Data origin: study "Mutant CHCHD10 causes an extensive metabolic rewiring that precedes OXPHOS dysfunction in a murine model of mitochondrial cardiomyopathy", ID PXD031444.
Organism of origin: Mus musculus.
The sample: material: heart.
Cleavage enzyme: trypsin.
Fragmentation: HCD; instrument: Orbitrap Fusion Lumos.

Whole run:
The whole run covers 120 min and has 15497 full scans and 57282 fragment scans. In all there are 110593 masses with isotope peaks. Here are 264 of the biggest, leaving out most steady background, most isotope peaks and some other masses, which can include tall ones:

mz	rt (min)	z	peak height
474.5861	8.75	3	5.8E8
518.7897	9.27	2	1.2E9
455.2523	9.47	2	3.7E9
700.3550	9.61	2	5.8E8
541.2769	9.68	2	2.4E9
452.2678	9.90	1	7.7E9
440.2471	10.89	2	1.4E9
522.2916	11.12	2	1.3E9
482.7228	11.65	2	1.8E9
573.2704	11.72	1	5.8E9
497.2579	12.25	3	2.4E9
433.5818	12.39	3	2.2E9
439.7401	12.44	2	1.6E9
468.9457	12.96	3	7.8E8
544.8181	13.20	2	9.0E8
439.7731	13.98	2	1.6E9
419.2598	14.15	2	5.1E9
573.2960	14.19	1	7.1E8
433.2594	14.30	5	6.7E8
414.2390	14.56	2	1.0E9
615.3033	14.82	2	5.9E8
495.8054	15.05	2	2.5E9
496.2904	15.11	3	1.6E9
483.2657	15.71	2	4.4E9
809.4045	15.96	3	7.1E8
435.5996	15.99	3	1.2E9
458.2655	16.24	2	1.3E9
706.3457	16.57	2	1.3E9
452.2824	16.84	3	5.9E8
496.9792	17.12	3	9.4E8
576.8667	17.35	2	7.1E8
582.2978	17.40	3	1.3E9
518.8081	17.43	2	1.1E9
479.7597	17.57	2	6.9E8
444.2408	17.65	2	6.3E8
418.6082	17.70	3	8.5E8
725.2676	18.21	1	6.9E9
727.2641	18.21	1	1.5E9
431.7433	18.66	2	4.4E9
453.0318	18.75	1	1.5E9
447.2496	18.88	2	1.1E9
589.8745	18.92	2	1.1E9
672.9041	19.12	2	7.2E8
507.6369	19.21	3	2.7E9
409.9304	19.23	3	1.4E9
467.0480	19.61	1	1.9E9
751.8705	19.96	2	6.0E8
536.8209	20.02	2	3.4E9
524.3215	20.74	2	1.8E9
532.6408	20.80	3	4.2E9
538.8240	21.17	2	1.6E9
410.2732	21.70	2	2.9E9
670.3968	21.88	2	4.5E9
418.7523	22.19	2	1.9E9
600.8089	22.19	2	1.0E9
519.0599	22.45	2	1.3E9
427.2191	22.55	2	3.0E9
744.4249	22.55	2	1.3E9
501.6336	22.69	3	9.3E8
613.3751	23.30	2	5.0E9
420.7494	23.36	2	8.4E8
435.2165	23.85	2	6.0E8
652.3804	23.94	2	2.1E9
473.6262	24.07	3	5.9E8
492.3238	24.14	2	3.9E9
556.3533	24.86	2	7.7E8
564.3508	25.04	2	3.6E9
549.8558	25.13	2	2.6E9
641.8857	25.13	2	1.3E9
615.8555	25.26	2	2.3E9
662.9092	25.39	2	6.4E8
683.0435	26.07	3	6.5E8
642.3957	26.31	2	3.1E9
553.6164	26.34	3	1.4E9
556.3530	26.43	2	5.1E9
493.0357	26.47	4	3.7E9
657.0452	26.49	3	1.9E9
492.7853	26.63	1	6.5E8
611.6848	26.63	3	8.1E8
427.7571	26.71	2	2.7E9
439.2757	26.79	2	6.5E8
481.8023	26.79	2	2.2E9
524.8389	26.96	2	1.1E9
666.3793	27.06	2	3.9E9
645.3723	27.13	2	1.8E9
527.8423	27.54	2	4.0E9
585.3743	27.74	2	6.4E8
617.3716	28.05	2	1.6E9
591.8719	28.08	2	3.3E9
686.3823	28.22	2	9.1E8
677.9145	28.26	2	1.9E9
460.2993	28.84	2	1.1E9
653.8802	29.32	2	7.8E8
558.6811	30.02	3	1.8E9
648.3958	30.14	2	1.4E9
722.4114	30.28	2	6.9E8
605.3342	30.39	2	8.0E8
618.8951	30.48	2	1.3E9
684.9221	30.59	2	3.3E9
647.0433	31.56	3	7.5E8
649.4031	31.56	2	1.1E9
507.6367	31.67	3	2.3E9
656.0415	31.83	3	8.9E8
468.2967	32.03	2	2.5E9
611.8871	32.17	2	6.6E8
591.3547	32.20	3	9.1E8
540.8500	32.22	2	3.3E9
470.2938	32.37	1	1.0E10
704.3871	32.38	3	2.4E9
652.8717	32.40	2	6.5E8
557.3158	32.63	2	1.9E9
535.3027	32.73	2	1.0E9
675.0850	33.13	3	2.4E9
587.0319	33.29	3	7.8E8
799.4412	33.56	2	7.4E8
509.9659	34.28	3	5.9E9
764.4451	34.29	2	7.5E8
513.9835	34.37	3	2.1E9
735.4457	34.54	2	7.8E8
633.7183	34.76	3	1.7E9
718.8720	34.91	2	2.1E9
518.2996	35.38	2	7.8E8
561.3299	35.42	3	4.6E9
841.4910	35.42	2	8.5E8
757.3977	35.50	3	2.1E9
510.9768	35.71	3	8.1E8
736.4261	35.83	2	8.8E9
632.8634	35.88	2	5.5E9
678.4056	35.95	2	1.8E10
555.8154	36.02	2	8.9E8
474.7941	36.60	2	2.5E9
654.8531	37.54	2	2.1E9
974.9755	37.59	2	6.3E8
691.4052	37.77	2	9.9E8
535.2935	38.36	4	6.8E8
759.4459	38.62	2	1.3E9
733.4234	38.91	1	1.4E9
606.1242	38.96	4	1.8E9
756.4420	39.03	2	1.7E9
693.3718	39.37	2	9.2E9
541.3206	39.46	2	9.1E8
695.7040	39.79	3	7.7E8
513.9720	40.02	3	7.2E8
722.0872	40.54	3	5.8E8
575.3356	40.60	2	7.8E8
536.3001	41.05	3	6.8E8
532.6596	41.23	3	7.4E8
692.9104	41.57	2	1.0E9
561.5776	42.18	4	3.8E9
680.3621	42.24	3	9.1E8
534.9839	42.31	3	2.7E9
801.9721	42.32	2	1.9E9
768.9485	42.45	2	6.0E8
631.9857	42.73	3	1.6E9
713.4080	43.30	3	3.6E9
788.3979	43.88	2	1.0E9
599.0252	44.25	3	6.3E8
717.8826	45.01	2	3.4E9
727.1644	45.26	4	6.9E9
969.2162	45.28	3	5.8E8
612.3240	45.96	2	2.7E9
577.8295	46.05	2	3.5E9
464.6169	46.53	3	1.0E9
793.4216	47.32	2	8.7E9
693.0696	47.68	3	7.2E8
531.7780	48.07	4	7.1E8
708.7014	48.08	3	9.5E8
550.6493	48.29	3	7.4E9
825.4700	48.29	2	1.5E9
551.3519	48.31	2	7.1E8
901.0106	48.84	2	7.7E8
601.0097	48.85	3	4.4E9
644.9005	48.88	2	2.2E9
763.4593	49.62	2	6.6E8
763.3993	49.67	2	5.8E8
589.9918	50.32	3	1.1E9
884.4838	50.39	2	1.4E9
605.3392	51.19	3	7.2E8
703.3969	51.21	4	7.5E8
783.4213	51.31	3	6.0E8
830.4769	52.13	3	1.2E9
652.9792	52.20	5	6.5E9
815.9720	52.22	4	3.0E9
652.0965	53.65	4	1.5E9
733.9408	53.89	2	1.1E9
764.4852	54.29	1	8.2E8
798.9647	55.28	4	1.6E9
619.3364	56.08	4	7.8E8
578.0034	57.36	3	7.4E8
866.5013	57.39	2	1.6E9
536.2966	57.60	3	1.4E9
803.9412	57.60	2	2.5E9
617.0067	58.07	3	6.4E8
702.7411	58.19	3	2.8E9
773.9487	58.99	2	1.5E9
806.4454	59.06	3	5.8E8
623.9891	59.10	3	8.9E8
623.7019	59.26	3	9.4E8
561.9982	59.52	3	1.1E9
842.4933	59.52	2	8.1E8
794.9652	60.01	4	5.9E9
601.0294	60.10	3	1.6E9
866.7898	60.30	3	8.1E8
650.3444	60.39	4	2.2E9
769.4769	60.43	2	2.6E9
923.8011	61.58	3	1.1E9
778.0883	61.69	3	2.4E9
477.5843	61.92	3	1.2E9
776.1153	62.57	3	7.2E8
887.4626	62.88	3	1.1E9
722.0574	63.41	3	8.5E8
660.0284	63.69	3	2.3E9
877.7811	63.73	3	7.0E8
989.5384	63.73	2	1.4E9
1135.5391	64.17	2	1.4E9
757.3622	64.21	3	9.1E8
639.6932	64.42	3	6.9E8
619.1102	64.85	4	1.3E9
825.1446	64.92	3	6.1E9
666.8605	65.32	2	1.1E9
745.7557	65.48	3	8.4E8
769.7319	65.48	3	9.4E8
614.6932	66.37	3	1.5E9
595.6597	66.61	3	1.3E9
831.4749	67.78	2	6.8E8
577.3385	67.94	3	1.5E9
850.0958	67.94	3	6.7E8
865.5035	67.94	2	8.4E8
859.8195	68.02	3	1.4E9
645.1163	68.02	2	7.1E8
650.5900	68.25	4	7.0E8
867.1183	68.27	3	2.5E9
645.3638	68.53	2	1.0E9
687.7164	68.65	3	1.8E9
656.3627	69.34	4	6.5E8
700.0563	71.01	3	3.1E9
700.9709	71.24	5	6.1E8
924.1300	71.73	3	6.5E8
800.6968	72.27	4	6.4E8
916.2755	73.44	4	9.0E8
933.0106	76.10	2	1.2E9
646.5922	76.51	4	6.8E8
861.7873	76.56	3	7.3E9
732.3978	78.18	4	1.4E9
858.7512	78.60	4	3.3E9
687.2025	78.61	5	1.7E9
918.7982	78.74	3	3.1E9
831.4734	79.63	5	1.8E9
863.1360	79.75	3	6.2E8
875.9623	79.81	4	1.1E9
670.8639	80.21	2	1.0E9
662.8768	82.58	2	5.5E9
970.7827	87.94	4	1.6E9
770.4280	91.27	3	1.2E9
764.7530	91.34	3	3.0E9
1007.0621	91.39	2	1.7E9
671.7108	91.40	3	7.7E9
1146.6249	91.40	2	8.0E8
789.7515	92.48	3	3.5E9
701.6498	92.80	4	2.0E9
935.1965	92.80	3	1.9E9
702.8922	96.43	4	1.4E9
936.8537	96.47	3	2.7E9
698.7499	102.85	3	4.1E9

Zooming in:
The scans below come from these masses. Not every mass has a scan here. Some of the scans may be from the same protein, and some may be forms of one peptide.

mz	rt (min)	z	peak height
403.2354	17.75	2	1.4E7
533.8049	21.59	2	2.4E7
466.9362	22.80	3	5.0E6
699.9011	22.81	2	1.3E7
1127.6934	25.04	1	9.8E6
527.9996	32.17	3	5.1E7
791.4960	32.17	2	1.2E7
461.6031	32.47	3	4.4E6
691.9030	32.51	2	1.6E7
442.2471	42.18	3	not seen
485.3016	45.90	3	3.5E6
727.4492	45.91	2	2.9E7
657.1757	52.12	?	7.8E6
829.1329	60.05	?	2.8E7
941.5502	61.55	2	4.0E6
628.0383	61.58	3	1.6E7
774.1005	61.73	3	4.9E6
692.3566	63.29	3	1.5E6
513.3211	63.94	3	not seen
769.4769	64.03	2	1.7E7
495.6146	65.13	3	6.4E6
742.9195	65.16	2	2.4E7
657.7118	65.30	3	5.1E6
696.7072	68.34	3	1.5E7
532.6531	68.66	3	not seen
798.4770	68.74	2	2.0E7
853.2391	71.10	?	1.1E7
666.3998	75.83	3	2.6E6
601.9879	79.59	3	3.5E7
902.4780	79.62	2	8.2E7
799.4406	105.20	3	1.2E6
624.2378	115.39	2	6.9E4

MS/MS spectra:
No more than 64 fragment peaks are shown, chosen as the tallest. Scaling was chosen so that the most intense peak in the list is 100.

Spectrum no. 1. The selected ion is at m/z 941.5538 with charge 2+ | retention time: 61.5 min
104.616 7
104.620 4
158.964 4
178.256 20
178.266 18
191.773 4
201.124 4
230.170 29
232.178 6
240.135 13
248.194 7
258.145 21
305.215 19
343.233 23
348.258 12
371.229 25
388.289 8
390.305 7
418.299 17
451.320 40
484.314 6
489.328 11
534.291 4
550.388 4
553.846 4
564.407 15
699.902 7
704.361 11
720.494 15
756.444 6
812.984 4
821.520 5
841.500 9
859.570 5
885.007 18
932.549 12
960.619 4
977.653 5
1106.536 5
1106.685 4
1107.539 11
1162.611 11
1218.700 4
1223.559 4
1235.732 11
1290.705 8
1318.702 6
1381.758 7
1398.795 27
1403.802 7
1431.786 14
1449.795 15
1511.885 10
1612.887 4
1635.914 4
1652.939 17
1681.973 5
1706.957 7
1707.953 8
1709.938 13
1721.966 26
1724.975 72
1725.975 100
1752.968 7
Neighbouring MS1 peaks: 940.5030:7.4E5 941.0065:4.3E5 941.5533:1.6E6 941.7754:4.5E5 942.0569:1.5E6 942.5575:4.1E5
Leading candidate: ISGLIYEETRGVLK[+304.2071], 0.99
From: Histone H4 (H4c1, P62806)
Assignments: 201.124 is b2, 240.135 is b3-H2O, 258.145 is b3, 305.215 is intact tag, 343.233 is a4, 371.229 is b4, 451.320 is y1, 484.314 is b5, 553.846 is y7 2+, 564.407 is y2, 699.902 is y9 2+, 720.494 is y4, 756.444 is y10 2+, 812.984 is y11 2+, 841.500 is y12 2+, 859.570 is y5-NH3, 885.007 is y13 2+, 932.549 is parent-H2O 2+, 960.619 is y6-NH3, 977.653 is y6, 1106.685 is y7, 1162.611 is b10, 1218.700 is y8-NH3, 1235.732 is y8, 1290.705 is a12, 1318.702 is b12, 1381.758 is y9-NH3, 1398.795 is y9, 1431.786 is b13, 1511.885 is y10, 1681.973 is y12

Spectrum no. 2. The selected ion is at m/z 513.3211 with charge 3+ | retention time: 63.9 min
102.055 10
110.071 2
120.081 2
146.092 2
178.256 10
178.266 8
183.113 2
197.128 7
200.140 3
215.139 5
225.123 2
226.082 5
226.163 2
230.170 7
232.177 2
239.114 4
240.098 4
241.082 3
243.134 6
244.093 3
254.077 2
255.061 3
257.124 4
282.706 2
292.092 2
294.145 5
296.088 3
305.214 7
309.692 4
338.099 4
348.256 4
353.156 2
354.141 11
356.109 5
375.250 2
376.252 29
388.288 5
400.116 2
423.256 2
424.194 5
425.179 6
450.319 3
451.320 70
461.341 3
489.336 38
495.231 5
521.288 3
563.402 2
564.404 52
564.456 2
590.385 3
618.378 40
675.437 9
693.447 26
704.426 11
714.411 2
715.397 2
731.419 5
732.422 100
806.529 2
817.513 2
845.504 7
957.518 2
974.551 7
Leading candidate: [+304.2071]-ALENIELK[+304.2071], 0.99
From: Large ribosomal subunit protein uL3-like (Rpl3l, E9PWZ3)
Assignments: 102.055 is imm(E), 215.139 is int(LE-CO), 225.123 is int(LE-H2O), 226.082 is int(EN-H2O), 226.163 is y1 2+, 243.134 is int(LE), 244.093 is int(EN), 282.706 is y2 2+, 305.214 is intact tag, 348.256 is a1, 376.252 is b1, 451.320 is y1, 461.341 is a2, 489.336 is b2, 564.404 is y2, 590.385 is a3, 618.378 is b3, 675.437 is y3-H2O, 693.447 is y3, 704.426 is a4, 714.411 is b4-H2O, 715.397 is b4-NH3, 732.422 is b4, 806.529 is y4, 817.513 is a5, 845.504 is b5, 957.518 is b6-NH3, 974.551 is b6

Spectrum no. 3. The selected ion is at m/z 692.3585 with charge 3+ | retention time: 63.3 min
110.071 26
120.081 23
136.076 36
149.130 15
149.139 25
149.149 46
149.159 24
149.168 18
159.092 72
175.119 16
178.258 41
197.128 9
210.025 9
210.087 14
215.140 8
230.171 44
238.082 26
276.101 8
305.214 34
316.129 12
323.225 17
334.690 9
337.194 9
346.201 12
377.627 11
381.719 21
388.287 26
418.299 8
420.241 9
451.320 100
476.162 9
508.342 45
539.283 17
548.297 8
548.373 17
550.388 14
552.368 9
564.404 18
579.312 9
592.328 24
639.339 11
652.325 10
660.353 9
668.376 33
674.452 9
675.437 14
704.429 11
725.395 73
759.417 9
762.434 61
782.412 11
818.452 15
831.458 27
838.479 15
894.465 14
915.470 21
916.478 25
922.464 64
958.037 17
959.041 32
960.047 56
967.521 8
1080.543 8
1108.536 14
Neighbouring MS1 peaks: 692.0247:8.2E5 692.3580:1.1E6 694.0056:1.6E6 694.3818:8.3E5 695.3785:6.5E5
Leading candidate: [+304.2071]-DATVAC[+57.0215]WELGC[+57.0215]GK[+304.2071], 0.99
From: Soluble scavenger receptor cysteine-rich domain-containing protein SSC5D (Ssc5d, Q8BV57)
Assignments: 159.092 is imm(W), 305.214 is intact tag, 334.690 is y3 2+, 420.241 is b1, 451.320 is y1, 476.162 is int(C[+57.0215]WE), 508.342 is y2, 592.328 is b3, 668.376 is y3, 725.395 is y4, 762.434 is b5, 838.479 is y5, 894.465 is a6, 922.464 is b6, 967.521 is y6, 1080.543 is a7, 1108.536 is b7

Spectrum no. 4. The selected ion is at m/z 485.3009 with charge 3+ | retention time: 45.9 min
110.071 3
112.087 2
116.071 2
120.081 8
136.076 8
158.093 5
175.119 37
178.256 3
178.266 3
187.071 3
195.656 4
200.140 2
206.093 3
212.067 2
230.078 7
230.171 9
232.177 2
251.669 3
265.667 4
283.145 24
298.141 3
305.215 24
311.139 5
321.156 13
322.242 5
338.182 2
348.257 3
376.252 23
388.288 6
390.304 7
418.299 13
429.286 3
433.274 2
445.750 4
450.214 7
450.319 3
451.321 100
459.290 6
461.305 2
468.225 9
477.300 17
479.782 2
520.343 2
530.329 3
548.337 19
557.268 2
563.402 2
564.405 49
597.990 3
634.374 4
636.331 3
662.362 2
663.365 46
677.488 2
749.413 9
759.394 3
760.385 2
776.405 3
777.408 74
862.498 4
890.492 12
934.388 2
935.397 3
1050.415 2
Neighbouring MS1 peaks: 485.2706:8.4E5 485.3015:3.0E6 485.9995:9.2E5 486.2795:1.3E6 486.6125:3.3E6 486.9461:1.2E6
Leading candidate: [+304.2071]-ATADNLIK[+304.2071], 0.99
From: Enoyl-CoA delta isomerase 1, mitochondrial (Eci1, P42125)
Assignments: 187.071 is int(AD), 230.078 is int(DN), 305.215 is intact tag, 348.257 is a1, 376.252 is b1, 451.321 is y1, 459.290 is b2-H2O, 477.300 is b2, 520.343 is a3, 530.329 is b3-H2O, 548.337 is b3, 564.405 is y2, 663.365 is b4, 677.488 is y3, 749.413 is a5, 759.394 is b5-H2O, 760.385 is b5-NH3, 777.408 is b5, 862.498 is a6, 890.492 is b6

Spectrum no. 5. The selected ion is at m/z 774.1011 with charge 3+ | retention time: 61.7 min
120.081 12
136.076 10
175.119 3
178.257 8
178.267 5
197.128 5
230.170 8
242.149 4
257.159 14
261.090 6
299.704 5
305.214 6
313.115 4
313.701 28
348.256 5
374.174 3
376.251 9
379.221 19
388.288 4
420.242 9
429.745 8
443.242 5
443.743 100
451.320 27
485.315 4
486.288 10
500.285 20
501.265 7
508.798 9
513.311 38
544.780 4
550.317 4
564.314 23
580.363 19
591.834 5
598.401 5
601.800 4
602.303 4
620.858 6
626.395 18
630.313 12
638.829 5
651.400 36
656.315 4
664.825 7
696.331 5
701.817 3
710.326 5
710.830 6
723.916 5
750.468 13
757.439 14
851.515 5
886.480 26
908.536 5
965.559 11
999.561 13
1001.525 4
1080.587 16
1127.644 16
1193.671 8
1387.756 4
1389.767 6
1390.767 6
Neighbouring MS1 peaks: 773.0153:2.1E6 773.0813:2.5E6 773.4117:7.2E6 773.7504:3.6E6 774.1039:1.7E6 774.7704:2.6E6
Leading candidate: [+304.2071]-AHIMEIQLN[+0.9840]GGTVAEK[+304.2071], 0.99
From: Large ribosomal subunit protein uL3-like (Rpl3l, E9PWZ3)
Assignments: 242.149 is int(IQ), 257.159 is b2 2+, 261.090 is int(ME), 305.214 is intact tag, 313.701 is b3 2+, 348.256 is a1, 374.174 is int(IME), 376.251 is b1, 379.221 is b4 2+, 443.743 is b5 2+, 451.320 is y1, 485.315 is a2, 500.285 is b6 2+, 513.311 is b2, 564.314 is b7 2+, 580.363 is y2, 598.401 is a3, 620.858 is b8 2+, 626.395 is b3, 651.400 is y3, 750.468 is y4, 757.439 is b4, 851.515 is y5, 886.480 is b5, 908.536 is y6, 965.559 is y7, 999.561 is b6, 1080.587 is y8, 1193.671 is y9

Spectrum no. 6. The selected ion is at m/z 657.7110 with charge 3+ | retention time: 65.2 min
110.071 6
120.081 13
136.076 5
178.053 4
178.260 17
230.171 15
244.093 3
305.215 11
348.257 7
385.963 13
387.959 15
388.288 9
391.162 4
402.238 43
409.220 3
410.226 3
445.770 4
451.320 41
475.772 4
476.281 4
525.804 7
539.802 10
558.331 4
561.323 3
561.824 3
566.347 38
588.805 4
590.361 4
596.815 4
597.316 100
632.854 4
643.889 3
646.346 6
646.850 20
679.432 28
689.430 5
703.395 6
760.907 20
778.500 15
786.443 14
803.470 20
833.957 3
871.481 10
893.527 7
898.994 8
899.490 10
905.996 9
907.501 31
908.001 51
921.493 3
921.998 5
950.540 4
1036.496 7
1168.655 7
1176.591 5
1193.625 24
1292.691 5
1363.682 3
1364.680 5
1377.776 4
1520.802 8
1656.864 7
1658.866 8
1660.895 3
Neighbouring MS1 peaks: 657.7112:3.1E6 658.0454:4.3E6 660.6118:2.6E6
Leading candidate: [+304.2071]-RNLDFQDVLDK[+304.2071], 0.99
From: RNA-splicing ligase RtcB homolog (Rtcb, Q99LF4)
Assignments: 120.081 is imm(F), 244.093 is int(QD), 305.215 is intact tag, 391.162 is int(DFQ), 402.238 is b4 2+, 451.320 is y1, 475.772 is b5 2+, 539.802 is b6 2+, 558.331 is b2-NH3, 566.347 is y2, 588.805 is b7-NH3 2+, 597.316 is b7 2+, 646.850 is b8 2+, 679.432 is y3, 703.395 is b9 2+, 760.907 is b10 2+, 778.500 is y4, 786.443 is b4-NH3, 803.470 is b4, 893.527 is y5, 950.540 is b5, 1168.655 is y7, 1176.591 is b7-NH3, 1193.625 is b7, 1292.691 is b8, 1520.802 is b10

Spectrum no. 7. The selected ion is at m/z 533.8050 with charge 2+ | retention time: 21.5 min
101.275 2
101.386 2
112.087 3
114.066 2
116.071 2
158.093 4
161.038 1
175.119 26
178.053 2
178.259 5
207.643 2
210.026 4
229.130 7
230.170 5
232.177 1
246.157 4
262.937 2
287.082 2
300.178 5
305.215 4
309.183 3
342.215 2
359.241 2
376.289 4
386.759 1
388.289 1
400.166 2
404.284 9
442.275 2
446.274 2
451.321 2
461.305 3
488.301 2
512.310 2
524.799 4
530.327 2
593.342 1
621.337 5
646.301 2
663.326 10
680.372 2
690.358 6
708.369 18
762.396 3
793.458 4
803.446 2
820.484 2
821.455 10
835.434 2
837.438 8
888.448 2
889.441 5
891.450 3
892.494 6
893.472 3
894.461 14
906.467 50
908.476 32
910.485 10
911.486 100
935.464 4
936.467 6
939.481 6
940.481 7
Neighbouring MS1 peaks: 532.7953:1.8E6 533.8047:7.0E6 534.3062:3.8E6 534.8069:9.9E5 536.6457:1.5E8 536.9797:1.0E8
Leading candidate: [+304.2071]-VGC[+57.0215]SIAR, 0.99
From: Large ribosomal subunit protein uL3-like (Rpl3l, E9PWZ3)
Assignments: 112.087 is imm(R-NH3), 158.093 is y1-NH3, 175.119 is y1, 229.130 is y2-NH3, 246.157 is y2, 305.215 is intact tag, 342.215 is y3-NH3, 359.241 is y3, 376.289 is a1, 404.284 is b1, 446.274 is y4, 461.305 is b2, 524.799 is parent-H2O 2+, 593.342 is a3, 621.337 is b3, 646.301 is y6-NH3, 663.326 is y6, 680.372 is a4, 690.358 is b4-H2O, 708.369 is b4, 793.458 is a5, 803.446 is b5-H2O, 821.455 is b5, 892.494 is b6

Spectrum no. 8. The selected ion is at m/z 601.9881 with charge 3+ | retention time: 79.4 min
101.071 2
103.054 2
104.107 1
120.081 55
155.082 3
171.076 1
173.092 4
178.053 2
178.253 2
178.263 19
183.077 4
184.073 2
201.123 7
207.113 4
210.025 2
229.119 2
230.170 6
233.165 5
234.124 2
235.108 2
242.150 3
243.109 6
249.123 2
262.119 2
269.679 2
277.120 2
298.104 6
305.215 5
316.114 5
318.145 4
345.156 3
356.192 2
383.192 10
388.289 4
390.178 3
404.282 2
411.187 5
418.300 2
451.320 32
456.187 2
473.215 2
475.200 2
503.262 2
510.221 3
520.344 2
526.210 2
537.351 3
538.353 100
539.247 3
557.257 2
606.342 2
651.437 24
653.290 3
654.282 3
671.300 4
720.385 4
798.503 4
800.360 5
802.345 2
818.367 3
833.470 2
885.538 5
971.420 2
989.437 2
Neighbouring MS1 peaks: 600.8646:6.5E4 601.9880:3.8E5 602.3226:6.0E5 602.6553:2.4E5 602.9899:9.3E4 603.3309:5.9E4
Leading candidate: EADIQNFTSFISK[+304.2071], 0.99
From: Enoyl-CoA delta isomerase 1, mitochondrial (Eci1, P42125)
Assignments: 101.071 is imm(Q), 120.081 is imm(F), 173.092 is a2, 183.077 is b2-H2O, 201.123 is int(IS), 207.113 is int(SF-CO), 229.119 is int(DI), 234.124 is int(NF-CO), 235.108 is int(SF), 242.150 is int(IQ), 243.109 is int(QN), 249.123 is int(FT), 262.119 is int(NF), 269.679 is y2 2+, 298.104 is b3-H2O, 305.215 is intact tag, 316.114 is b3, 356.192 is int(IQN), 390.178 is int(QNF), 411.187 is b4-H2O, 451.320 is y1, 503.262 is int(IQNF), 520.344 is y2-H2O, 538.353 is y2, 539.247 is b5-H2O, 557.257 is b5, 651.437 is y3, 653.290 is b6-H2O, 671.300 is b6, 798.503 is y4, 800.360 is b7-H2O, 818.367 is b7, 885.538 is y5

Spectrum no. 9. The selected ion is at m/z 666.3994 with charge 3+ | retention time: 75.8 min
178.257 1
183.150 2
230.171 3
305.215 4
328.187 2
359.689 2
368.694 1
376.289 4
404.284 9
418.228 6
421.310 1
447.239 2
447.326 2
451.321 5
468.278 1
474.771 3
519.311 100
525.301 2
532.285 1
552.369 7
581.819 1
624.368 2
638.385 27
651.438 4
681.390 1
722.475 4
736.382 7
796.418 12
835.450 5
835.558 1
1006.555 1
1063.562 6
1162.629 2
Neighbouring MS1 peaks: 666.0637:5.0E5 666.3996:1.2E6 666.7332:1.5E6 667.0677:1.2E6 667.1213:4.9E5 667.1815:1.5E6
Leading candidate: [+304.2071]-SQSEVIDVIAVTK[+304.2071], 0.99
From: Large ribosomal subunit protein uL3-like (Rpl3l, E9PWZ3)
Assignments: 305.215 is intact tag, 451.321 is y1, 552.369 is y2, 651.438 is y3, 722.475 is y4, 736.382 is b4, 835.450 is b5, 835.558 is y5, 1063.562 is b7, 1162.629 is b8

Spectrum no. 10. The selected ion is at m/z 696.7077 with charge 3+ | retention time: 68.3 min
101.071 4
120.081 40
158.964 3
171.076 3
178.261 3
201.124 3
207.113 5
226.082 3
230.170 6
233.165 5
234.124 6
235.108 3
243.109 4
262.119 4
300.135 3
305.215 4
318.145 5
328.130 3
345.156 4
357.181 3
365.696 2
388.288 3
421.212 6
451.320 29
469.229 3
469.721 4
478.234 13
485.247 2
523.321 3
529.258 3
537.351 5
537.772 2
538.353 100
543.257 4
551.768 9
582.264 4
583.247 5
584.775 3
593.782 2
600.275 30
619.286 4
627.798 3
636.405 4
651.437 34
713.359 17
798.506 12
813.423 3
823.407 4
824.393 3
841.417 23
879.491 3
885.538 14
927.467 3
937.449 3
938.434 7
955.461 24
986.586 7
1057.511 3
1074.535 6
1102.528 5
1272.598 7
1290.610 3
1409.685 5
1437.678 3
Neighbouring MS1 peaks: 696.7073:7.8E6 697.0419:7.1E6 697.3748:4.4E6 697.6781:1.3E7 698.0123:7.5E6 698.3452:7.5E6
Compared with scan 8, this peptide measures about 284.16 Da heavier. Shared peaks include scan 8's y1, y2, y3, y4 and y5. Moved by the same mass: scan 8's b3 to 600.275 (b5 here), b5 to 841.417 (b7 here), b6 to 955.461 (b8 here), b7 to 1102.528 (b9 here).
Leading candidate: QREADIQNFTSFISK[+304.2071], 0.99
From: Enoyl-CoA delta isomerase 1, mitochondrial (Eci1, P42125)
Assignments: 101.071 is a1, 120.081 is imm(F), 201.124 is int(IS), 207.113 is int(SF-CO), 234.124 is b4-H2O 2+, 235.108 is int(SF), 243.109 is int(QN), 262.119 is int(NF), 305.215 is intact tag, 357.181 is b6 2+, 421.212 is b7 2+, 451.320 is y1, 469.229 is b8-H2O 2+, 469.721 is b8-NH3 2+, 478.234 is b8 2+, 485.247 is b4, 538.353 is y2, 543.257 is b9-NH3 2+, 551.768 is b9 2+, 582.264 is b5-H2O, 583.247 is b5-NH3, 593.782 is b10-NH3 2+, 600.275 is b5, 651.437 is y3, 713.359 is b6, 798.506 is y4, 813.423 is a7, 823.407 is b7-H2O, 824.393 is b7-NH3, 841.417 is b7, 885.538 is y5, 927.467 is a8, 937.449 is b8-H2O, 938.434 is b8-NH3, 955.461 is b8, 986.586 is y6, 1074.535 is a9, 1102.528 is b9, 1272.598 is b11-H2O, 1290.610 is b11, 1409.685 is a12, 1437.678 is b12

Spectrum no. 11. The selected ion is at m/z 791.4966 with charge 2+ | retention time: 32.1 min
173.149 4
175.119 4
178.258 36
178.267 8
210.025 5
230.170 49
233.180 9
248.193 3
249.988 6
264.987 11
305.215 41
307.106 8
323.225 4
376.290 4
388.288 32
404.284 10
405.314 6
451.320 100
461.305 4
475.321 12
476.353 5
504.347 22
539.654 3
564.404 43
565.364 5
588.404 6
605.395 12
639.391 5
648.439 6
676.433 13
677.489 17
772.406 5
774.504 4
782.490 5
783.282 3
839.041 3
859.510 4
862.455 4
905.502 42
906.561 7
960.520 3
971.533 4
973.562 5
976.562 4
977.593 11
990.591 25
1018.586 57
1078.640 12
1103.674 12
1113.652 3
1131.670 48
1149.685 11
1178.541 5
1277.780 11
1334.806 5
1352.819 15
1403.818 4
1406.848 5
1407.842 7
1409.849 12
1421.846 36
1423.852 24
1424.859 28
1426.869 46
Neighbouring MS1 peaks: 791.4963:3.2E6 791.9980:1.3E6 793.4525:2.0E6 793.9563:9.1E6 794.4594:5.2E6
Against scan 4, the neutral mass is about 128.10 Da heavier. The peaks in common include scan 4's y1, y2 and y3. Moved by the same mass: scan 4's b1 to 504.347 (b2 here), b2 to 605.395 (b3 here), b3 to 676.433 (b4 here), b5 to 905.502 (b6 here), b6 to 1018.586 (b7 here).
Leading candidate: K[+304.2071]ATADNLIK[+304.2071], 0.90
From: Enoyl-CoA delta isomerase 1, mitochondrial (Eci1, P42125)
Assignments: 305.215 is intact tag, 405.314 is a1, 451.320 is y1, 476.353 is a2, 504.347 is b2, 564.404 is y2, 605.395 is b3, 648.439 is a4, 676.433 is b4, 677.489 is y3, 774.504 is y4-NH3, 782.490 is parent-H2O 2+, 905.502 is b6, 906.561 is y5, 977.593 is y6, 990.591 is a7, 1018.586 is b7, 1078.640 is y7, 1103.674 is a8, 1113.652 is b8-H2O, 1131.670 is b8, 1149.685 is y8

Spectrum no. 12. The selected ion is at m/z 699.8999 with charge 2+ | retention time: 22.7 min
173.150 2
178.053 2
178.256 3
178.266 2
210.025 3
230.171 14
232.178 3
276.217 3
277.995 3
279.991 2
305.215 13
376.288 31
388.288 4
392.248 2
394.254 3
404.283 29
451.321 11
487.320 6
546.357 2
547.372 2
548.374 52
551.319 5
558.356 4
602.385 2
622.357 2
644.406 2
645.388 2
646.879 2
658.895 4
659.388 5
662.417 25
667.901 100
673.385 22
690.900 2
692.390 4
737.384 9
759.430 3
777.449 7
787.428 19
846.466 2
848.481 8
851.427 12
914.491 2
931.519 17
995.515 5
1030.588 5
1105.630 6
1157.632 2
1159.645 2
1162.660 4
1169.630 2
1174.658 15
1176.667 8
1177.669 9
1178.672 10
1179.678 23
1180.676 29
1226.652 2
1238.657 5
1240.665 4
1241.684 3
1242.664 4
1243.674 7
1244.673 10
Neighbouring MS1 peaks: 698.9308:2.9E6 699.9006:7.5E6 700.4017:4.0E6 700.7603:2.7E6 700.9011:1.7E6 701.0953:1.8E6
Leading candidate: [+304.2071]-VM[+15.9949]ADNPK[+304.2071], 0.99
From: Enoyl-CoA delta isomerase 1, mitochondrial (Eci1, P42125)
Assignments: 305.215 is intact tag, 376.288 is a1, 404.283 is b1, 451.321 is y1, 487.320 is b2-CH4SO, 548.374 is y2, 551.319 is b2, 558.356 is b3-CH4SO, 622.357 is b3, 644.406 is y3-H2O, 645.388 is y3-NH3, 662.417 is y3, 667.901 is parent-CH4SO 2+, 673.385 is b4-CH4SO, 690.900 is parent-H2O 2+, 737.384 is b4, 759.430 is y4-H2O, 777.449 is y4, 787.428 is b5-CH4SO, 848.481 is y5, 851.427 is b5, 931.519 is y6-CH4SO, 995.515 is y6

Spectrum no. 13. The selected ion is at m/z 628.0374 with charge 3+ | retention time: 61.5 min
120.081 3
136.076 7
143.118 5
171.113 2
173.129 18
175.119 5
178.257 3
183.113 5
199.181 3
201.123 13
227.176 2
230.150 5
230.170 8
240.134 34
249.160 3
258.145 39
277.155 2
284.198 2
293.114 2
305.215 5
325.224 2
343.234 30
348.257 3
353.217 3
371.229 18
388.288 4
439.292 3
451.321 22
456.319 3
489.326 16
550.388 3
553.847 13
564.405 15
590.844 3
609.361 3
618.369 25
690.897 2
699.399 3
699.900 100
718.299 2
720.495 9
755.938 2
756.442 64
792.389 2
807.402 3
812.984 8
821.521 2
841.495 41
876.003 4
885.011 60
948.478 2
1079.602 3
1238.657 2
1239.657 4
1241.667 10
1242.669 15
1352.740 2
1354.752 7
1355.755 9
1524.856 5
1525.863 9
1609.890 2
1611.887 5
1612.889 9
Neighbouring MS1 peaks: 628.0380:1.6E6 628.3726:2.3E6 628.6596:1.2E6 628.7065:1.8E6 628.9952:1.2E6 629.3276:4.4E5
Same neutral mass as scan 1, in a different charge state and at about the same time. The peaks in common include scan 1's y2, y4, y7 2+, y9 2+, y10 2+, y11 2+, y12 2+ and y13 2+.
Leading candidate: ISGLIYEETRGVLK[+304.2071], 0.99
From: Histone H4 (H4c1, P62806)
Assignments: 136.076 is imm(Y), 143.118 is int(GL-CO), 171.113 is int(GL), 173.129 is a2, 183.113 is b2-H2O, 199.181 is int(LI-CO), 201.123 is b2, 227.176 is int(LI), 230.150 is a3, 240.134 is b3-H2O, 249.160 is int(IY-CO), 258.145 is b3, 277.155 is int(IY), 284.198 is int(GLI), 293.114 is int(YE), 305.215 is intact tag, 343.234 is a4, 353.217 is b4-H2O, 371.229 is b4, 451.321 is y1, 489.326 is y6 2+, 553.847 is y7 2+, 564.405 is y2, 609.361 is y8-H2O 2+, 618.369 is y8 2+, 690.897 is y9-H2O 2+, 699.900 is y9 2+, 720.495 is y4, 756.442 is y10 2+, 812.984 is y11 2+, 841.495 is y12 2+, 876.003 is y13-H2O 2+, 885.011 is y13 2+

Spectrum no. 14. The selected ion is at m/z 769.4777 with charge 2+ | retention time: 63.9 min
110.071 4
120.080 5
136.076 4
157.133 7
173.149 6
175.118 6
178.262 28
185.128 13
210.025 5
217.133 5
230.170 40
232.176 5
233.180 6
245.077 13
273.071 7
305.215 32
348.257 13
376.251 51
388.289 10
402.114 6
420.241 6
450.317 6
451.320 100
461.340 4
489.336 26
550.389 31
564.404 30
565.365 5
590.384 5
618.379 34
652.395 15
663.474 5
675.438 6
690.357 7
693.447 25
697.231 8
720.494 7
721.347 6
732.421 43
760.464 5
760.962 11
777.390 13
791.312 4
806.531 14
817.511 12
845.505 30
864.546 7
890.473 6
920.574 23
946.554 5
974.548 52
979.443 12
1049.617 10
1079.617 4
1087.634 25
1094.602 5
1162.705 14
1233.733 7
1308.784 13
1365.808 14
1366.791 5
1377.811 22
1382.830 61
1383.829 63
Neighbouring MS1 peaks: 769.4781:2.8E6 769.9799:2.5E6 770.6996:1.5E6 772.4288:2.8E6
The same neutral mass as scan 2, in a different charge state and at about the same time. Recurring here: scan 2's b3, b4, b5, b6, y1, y2, y3 and y4.
Leading candidate: [+304.2071]-ALENIELK[+304.2071], 0.99
From: Large ribosomal subunit protein uL3-like (Rpl3l, E9PWZ3)
Assignments: 305.215 is intact tag, 348.257 is a1, 376.251 is b1, 451.320 is y1, 461.340 is a2, 489.336 is b2, 564.404 is y2, 590.384 is a3, 618.379 is b3, 675.438 is y3-H2O, 693.447 is y3, 732.421 is b4, 760.464 is parent-H2O 2+, 760.962 is parent-NH3 2+, 806.531 is y4, 817.511 is a5, 845.505 is b5, 920.574 is y5, 946.554 is a6, 974.548 is b6, 1049.617 is y6, 1087.634 is b7, 1162.705 is y7

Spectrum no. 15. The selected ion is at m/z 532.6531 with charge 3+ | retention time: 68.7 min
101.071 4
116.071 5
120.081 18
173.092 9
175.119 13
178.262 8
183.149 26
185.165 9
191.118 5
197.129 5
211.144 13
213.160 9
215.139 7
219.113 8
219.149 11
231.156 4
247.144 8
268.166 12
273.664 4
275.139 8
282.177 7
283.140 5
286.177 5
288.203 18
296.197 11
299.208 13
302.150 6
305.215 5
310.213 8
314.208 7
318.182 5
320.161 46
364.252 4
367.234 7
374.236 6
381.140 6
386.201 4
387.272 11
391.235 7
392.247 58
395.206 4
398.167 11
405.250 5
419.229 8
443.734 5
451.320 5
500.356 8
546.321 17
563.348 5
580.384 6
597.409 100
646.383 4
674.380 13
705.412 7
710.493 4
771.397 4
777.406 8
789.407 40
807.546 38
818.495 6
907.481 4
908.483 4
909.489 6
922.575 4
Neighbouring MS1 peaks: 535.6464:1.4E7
Leading candidate: [+304.2071]-SPGQDPIPIVLR, 0.99
From: Rho GTPase-activating protein 1 (Arhgap1, Q5FWK3)
Assignments: 101.071 is imm(Q), 175.119 is y1, 183.149 is int(PI-CO), 185.165 is int(IV-CO), 211.144 is int(PI), 213.160 is int(IV), 283.140 is int(PGQ), 288.203 is y2, 299.208 is y5 2+, 305.215 is intact tag, 310.213 is int(PIV), 364.252 is a1, 387.272 is y3, 392.247 is b1, 398.167 is int(PGQD), 500.356 is y4, 546.321 is b3, 580.384 is y5-NH3, 597.409 is y5, 646.383 is a4, 674.380 is b4, 710.493 is y6, 771.397 is b5-H2O, 789.407 is b5, 807.546 is y7, 922.575 is y8

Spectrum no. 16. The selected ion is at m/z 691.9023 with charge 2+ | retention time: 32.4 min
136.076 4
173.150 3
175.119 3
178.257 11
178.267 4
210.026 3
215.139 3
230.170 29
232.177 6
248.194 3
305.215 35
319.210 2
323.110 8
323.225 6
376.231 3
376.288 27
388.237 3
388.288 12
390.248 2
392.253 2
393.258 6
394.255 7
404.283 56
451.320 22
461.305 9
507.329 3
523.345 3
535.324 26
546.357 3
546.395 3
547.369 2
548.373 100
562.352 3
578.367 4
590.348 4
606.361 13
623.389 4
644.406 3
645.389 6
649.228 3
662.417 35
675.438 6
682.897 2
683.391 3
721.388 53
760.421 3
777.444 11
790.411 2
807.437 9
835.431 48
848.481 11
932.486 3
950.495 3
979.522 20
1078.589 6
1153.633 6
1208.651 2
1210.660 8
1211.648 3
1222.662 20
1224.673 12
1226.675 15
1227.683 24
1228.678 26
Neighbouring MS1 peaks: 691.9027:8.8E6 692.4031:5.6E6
Compared with scan 12, the neutral mass is about 16.00 Da lighter. Recurring here: that scan's b1, y1, y2, y3, y4 and y5. Shifted by that mass: that scan's b2 to 535.324, b3 to 606.361, b4 to 721.388, b5 to 835.431, y6 to 979.522.
Leading candidate: [+304.2071]-VMADNPK[+304.2071], 0.99
From: Enoyl-CoA delta isomerase 1, mitochondrial (Eci1, P42125)
Assignments: 305.215 is intact tag, 376.288 is a1, 404.283 is b1, 451.320 is y1, 507.329 is a2, 535.324 is b2, 548.373 is y2, 578.367 is a3, 606.361 is b3, 644.406 is y3-H2O, 645.389 is y3-NH3, 662.417 is y3, 682.897 is parent-H2O 2+, 683.391 is parent-NH3 2+, 721.388 is b4, 760.421 is y4-NH3, 777.444 is y4, 807.437 is a5, 835.431 is b5, 848.481 is y5, 932.486 is b6, 979.522 is y6

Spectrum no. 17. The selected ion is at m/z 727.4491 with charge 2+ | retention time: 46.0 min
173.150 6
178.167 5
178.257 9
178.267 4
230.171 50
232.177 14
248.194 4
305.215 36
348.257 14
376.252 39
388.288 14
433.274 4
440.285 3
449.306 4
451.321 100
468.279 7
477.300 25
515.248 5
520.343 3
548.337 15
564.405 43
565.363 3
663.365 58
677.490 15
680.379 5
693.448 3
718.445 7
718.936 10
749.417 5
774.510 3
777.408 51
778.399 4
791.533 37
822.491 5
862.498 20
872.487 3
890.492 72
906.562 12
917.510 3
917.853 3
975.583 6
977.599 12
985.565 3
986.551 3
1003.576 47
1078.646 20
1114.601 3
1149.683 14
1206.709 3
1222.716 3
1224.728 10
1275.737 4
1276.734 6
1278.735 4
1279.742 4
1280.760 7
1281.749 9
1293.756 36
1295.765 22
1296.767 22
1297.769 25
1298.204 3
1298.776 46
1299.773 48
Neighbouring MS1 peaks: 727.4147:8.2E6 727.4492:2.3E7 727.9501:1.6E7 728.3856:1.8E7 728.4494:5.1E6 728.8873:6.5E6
The same neutral mass as scan 4, in a different charge state and at about the same time. The peaks in common include that scan's b2, b3, b4, b5, b6, y1, y2 and y3.
Leading candidate: [+304.2071]-ATADNLIK[+304.2071], 0.99
From: Enoyl-CoA delta isomerase 1, mitochondrial (Eci1, P42125)
Assignments: 305.215 is intact tag, 348.257 is a1, 376.252 is b1, 449.306 is a2, 451.321 is y1, 477.300 is b2, 520.343 is a3, 548.337 is b3, 564.405 is y2, 663.365 is b4, 677.490 is y3, 718.445 is parent-H2O 2+, 718.936 is parent-NH3 2+, 749.417 is a5, 774.510 is y4-NH3, 777.408 is b5, 791.533 is y4, 862.498 is a6, 872.487 is b6-H2O, 890.492 is b6, 906.562 is y5, 975.583 is a7, 977.599 is y6, 985.565 is b7-H2O, 986.551 is b7-NH3, 1003.576 is b7, 1078.646 is y7

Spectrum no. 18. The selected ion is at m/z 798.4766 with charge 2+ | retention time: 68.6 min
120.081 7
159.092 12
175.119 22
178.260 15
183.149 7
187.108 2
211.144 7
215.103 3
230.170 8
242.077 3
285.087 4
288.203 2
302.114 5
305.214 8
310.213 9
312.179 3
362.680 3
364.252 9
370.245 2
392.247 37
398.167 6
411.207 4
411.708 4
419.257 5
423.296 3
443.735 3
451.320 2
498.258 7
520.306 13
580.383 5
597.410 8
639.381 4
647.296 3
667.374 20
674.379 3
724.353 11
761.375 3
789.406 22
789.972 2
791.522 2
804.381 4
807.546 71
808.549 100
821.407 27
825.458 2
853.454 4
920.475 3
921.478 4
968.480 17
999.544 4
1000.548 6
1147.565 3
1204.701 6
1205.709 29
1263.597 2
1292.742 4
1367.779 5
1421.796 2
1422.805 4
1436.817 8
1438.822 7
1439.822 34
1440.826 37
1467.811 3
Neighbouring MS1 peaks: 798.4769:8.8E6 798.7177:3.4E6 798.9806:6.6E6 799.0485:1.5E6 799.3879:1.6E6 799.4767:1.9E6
The same neutral mass as scan 15, at another charge and at about the same time. The peaks in common include that scan's b1, b4, b5, y1, y2, y5 and y7.
Leading candidate: [+304.2071]-SPGQDPIPIVLR, 0.99
From: Rho GTPase-activating protein 1 (Arhgap1, Q5FWK3)
Assignments: 175.119 is y1, 288.203 is y2, 305.214 is intact tag, 310.213 is int(PIV), 364.252 is a1, 370.245 is y3-NH3, 392.247 is b1, 398.167 is int(PGQD), 423.296 is int(IPIV), 580.383 is y5-NH3, 597.410 is y5, 674.379 is b4, 789.406 is b5, 807.546 is y7, 999.544 is b7, 1204.701 is y11
Further peaks fit a co-eluting peptide: [+304.2071]-NTFWDVDGSM[+15.9949]VPPEWHR [z=3] - 312.179 is y2, 498.258 is y3, 520.306 is b2, 667.374 is b3, 724.353 is y5, 821.407 is y6, 853.454 is b4, 920.475 is y7, 968.480 is b5

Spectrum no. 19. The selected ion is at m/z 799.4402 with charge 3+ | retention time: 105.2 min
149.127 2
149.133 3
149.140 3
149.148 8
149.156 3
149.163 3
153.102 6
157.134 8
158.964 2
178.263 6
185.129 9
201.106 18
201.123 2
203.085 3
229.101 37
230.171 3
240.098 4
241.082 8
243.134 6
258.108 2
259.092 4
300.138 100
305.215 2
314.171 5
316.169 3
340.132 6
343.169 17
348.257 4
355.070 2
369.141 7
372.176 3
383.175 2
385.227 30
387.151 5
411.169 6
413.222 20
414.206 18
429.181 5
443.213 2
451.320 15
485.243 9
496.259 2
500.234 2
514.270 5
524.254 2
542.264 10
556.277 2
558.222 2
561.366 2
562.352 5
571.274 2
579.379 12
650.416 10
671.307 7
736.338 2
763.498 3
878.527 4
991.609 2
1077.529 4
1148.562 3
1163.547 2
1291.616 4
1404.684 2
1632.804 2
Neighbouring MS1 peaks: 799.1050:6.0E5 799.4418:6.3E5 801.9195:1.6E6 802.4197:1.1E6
Leading candidate: no confident match

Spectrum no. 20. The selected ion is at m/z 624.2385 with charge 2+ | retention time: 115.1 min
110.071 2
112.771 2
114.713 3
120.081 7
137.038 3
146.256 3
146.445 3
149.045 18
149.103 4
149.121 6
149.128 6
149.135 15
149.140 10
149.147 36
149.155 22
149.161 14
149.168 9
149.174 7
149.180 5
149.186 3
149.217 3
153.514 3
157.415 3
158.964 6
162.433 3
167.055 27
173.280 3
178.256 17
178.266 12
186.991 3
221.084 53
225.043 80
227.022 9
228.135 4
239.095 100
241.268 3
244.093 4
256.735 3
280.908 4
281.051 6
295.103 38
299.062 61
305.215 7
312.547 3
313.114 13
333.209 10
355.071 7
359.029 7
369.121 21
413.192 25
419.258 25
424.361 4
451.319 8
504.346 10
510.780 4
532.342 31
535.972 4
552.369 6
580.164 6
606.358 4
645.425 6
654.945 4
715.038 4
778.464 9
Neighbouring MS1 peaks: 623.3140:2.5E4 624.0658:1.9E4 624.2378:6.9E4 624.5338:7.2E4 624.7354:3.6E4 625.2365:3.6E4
Leading candidate: none found

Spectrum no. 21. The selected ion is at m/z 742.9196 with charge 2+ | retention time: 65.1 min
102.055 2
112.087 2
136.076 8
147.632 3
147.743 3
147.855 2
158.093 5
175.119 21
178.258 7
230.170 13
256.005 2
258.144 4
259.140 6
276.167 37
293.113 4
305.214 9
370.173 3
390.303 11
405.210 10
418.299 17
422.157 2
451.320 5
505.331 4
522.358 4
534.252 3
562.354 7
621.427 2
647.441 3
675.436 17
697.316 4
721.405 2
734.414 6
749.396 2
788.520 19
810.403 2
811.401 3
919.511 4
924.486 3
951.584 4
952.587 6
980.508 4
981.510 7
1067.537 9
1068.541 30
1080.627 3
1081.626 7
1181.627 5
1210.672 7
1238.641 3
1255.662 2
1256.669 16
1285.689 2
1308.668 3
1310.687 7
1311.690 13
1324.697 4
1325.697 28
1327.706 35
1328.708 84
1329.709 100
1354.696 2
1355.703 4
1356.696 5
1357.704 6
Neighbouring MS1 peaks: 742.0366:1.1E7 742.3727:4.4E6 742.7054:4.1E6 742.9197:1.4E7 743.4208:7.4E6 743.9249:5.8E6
Leading candidate: [+304.2071]-ISGLIYEETR, 0.99
From: Histone H4 (H4c1, P62806)
Assignments: 102.055 is imm(E), 112.087 is imm(R-NH3), 136.076 is imm(Y), 158.093 is y1-NH3, 175.119 is y1, 258.144 is int(SGL), 259.140 is y2-NH3, 276.167 is y2, 305.214 is intact tag, 390.303 is a1, 405.210 is y3, 418.299 is b1, 422.157 is int(YEE), 505.331 is b2, 534.252 is y4, 562.354 is b3, 647.441 is a4, 675.436 is b4, 697.316 is y5, 788.520 is b5, 810.403 is y6, 951.584 is b6, 980.508 is y8, 1067.537 is y9, 1080.627 is b7

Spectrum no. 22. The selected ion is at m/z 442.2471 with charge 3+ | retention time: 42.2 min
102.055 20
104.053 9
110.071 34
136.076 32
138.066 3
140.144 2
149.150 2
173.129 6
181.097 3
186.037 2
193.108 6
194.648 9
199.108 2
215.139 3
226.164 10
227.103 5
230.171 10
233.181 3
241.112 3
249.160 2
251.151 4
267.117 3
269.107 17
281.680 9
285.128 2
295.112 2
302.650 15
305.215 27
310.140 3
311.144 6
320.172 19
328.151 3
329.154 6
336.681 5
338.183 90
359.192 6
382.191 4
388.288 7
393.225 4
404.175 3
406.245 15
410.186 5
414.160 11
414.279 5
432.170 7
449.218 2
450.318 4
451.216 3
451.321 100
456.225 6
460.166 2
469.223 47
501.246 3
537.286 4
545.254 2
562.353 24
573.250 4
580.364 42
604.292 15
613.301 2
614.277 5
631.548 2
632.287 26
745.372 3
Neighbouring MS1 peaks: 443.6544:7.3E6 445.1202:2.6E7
Leading candidate: SLHMYLEK[+304.2071], 0.98
From: Enoyl-CoA delta isomerase 1, mitochondrial (Eci1, P42125)
Assignments: 102.055 is imm(E), 104.053 is imm(M), 110.071 is imm(H), 136.076 is imm(Y), 173.129 is a2, 226.164 is y1 2+, 241.112 is int(HM-CO), 251.151 is int(LH), 267.117 is int(MY-CO), 269.107 is int(HM), 281.680 is y2-H2O 2+, 295.112 is int(MY), 305.215 is intact tag, 320.172 is b3-H2O, 338.183 is b3, 382.191 is int(LHM), 432.170 is int(HMY), 451.216 is b4-H2O, 451.321 is y1, 469.223 is b4, 545.254 is int(LHMY), 562.353 is y2-H2O, 580.364 is y2, 604.292 is a5, 614.277 is b5-H2O, 632.287 is b5, 745.372 is b6

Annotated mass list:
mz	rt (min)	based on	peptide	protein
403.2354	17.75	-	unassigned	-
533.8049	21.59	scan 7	[+304.2071]-VGC[+57.0215]SIAR	Rpl3l
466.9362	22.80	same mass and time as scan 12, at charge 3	[+304.2071]-VM[+15.9949]ADNPK[+304.2071]	Eci1
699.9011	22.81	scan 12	[+304.2071]-VM[+15.9949]ADNPK[+304.2071]	Eci1
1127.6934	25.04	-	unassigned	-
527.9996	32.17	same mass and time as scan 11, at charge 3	K[+304.2071]ATADNLIK[+304.2071]	Eci1
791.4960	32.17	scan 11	K[+304.2071]ATADNLIK[+304.2071]	Eci1
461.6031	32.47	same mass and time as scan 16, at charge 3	[+304.2071]-VMADNPK[+304.2071]	Eci1
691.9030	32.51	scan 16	[+304.2071]-VMADNPK[+304.2071]	Eci1
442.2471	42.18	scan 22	SLHMYLEK[+304.2071]	Eci1
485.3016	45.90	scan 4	[+304.2071]-ATADNLIK[+304.2071]	Eci1
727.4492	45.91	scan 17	[+304.2071]-ATADNLIK[+304.2071]	Eci1
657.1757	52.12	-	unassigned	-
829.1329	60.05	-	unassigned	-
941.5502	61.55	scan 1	ISGLIYEETRGVLK[+304.2071]	H4c1
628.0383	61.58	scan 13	ISGLIYEETRGVLK[+304.2071]	H4c1
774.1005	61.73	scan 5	[+304.2071]-AHIMEIQLN[+0.9840]GGTVAEK[+304.2071]	Rpl3l
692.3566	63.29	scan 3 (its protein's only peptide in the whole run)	[+304.2071]-DATVAC[+57.0215]WELGC[+57.0215]GK[+304.2071]	Ssc5d (rests on one peptide)
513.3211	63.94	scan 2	[+304.2071]-ALENIELK[+304.2071]	Rpl3l
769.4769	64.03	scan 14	[+304.2071]-ALENIELK[+304.2071]	Rpl3l
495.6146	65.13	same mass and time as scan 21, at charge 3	[+304.2071]-ISGLIYEETR	H4c1
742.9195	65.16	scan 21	[+304.2071]-ISGLIYEETR	H4c1
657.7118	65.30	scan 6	[+304.2071]-RNLDFQDVLDK[+304.2071]	Rtcb
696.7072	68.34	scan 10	QREADIQNFTSFISK[+304.2071]	Eci1
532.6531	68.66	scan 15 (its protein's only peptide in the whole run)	[+304.2071]-SPGQDPIPIVLR	Arhgap1 (rests on one peptide)
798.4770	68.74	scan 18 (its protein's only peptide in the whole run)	[+304.2071]-SPGQDPIPIVLR	Arhgap1 (rests on one peptide)
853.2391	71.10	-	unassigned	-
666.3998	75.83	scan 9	[+304.2071]-SQSEVIDVIAVTK[+304.2071]	Rpl3l
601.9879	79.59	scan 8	EADIQNFTSFISK[+304.2071]	Eci1
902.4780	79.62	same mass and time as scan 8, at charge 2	EADIQNFTSFISK[+304.2071]	Eci1
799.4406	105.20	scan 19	unassigned	-
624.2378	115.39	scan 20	unassigned	-

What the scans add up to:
- Scans 1, 13 and 21: 2 peptides of Histone H4 (H4c1, P62806). These scans cover residues 47-60 of its 103 residues.
- Scans 2, 5, 7, 9 and 14: 4 peptides of Large ribosomal subunit protein uL3-like (Rpl3l, E9PWZ3). These scans cover residues 178-193, 212-224, 262-268 and 359-366 of its 407 residues.
- Scans 4, 8, 10, 11, 12, 16, 17 and 22: 6 peptides of Enoyl-CoA delta isomerase 1, mitochondrial (Eci1, P42125). These scans cover residues 152-158, 247-270 and 276-283 of its 289 residues.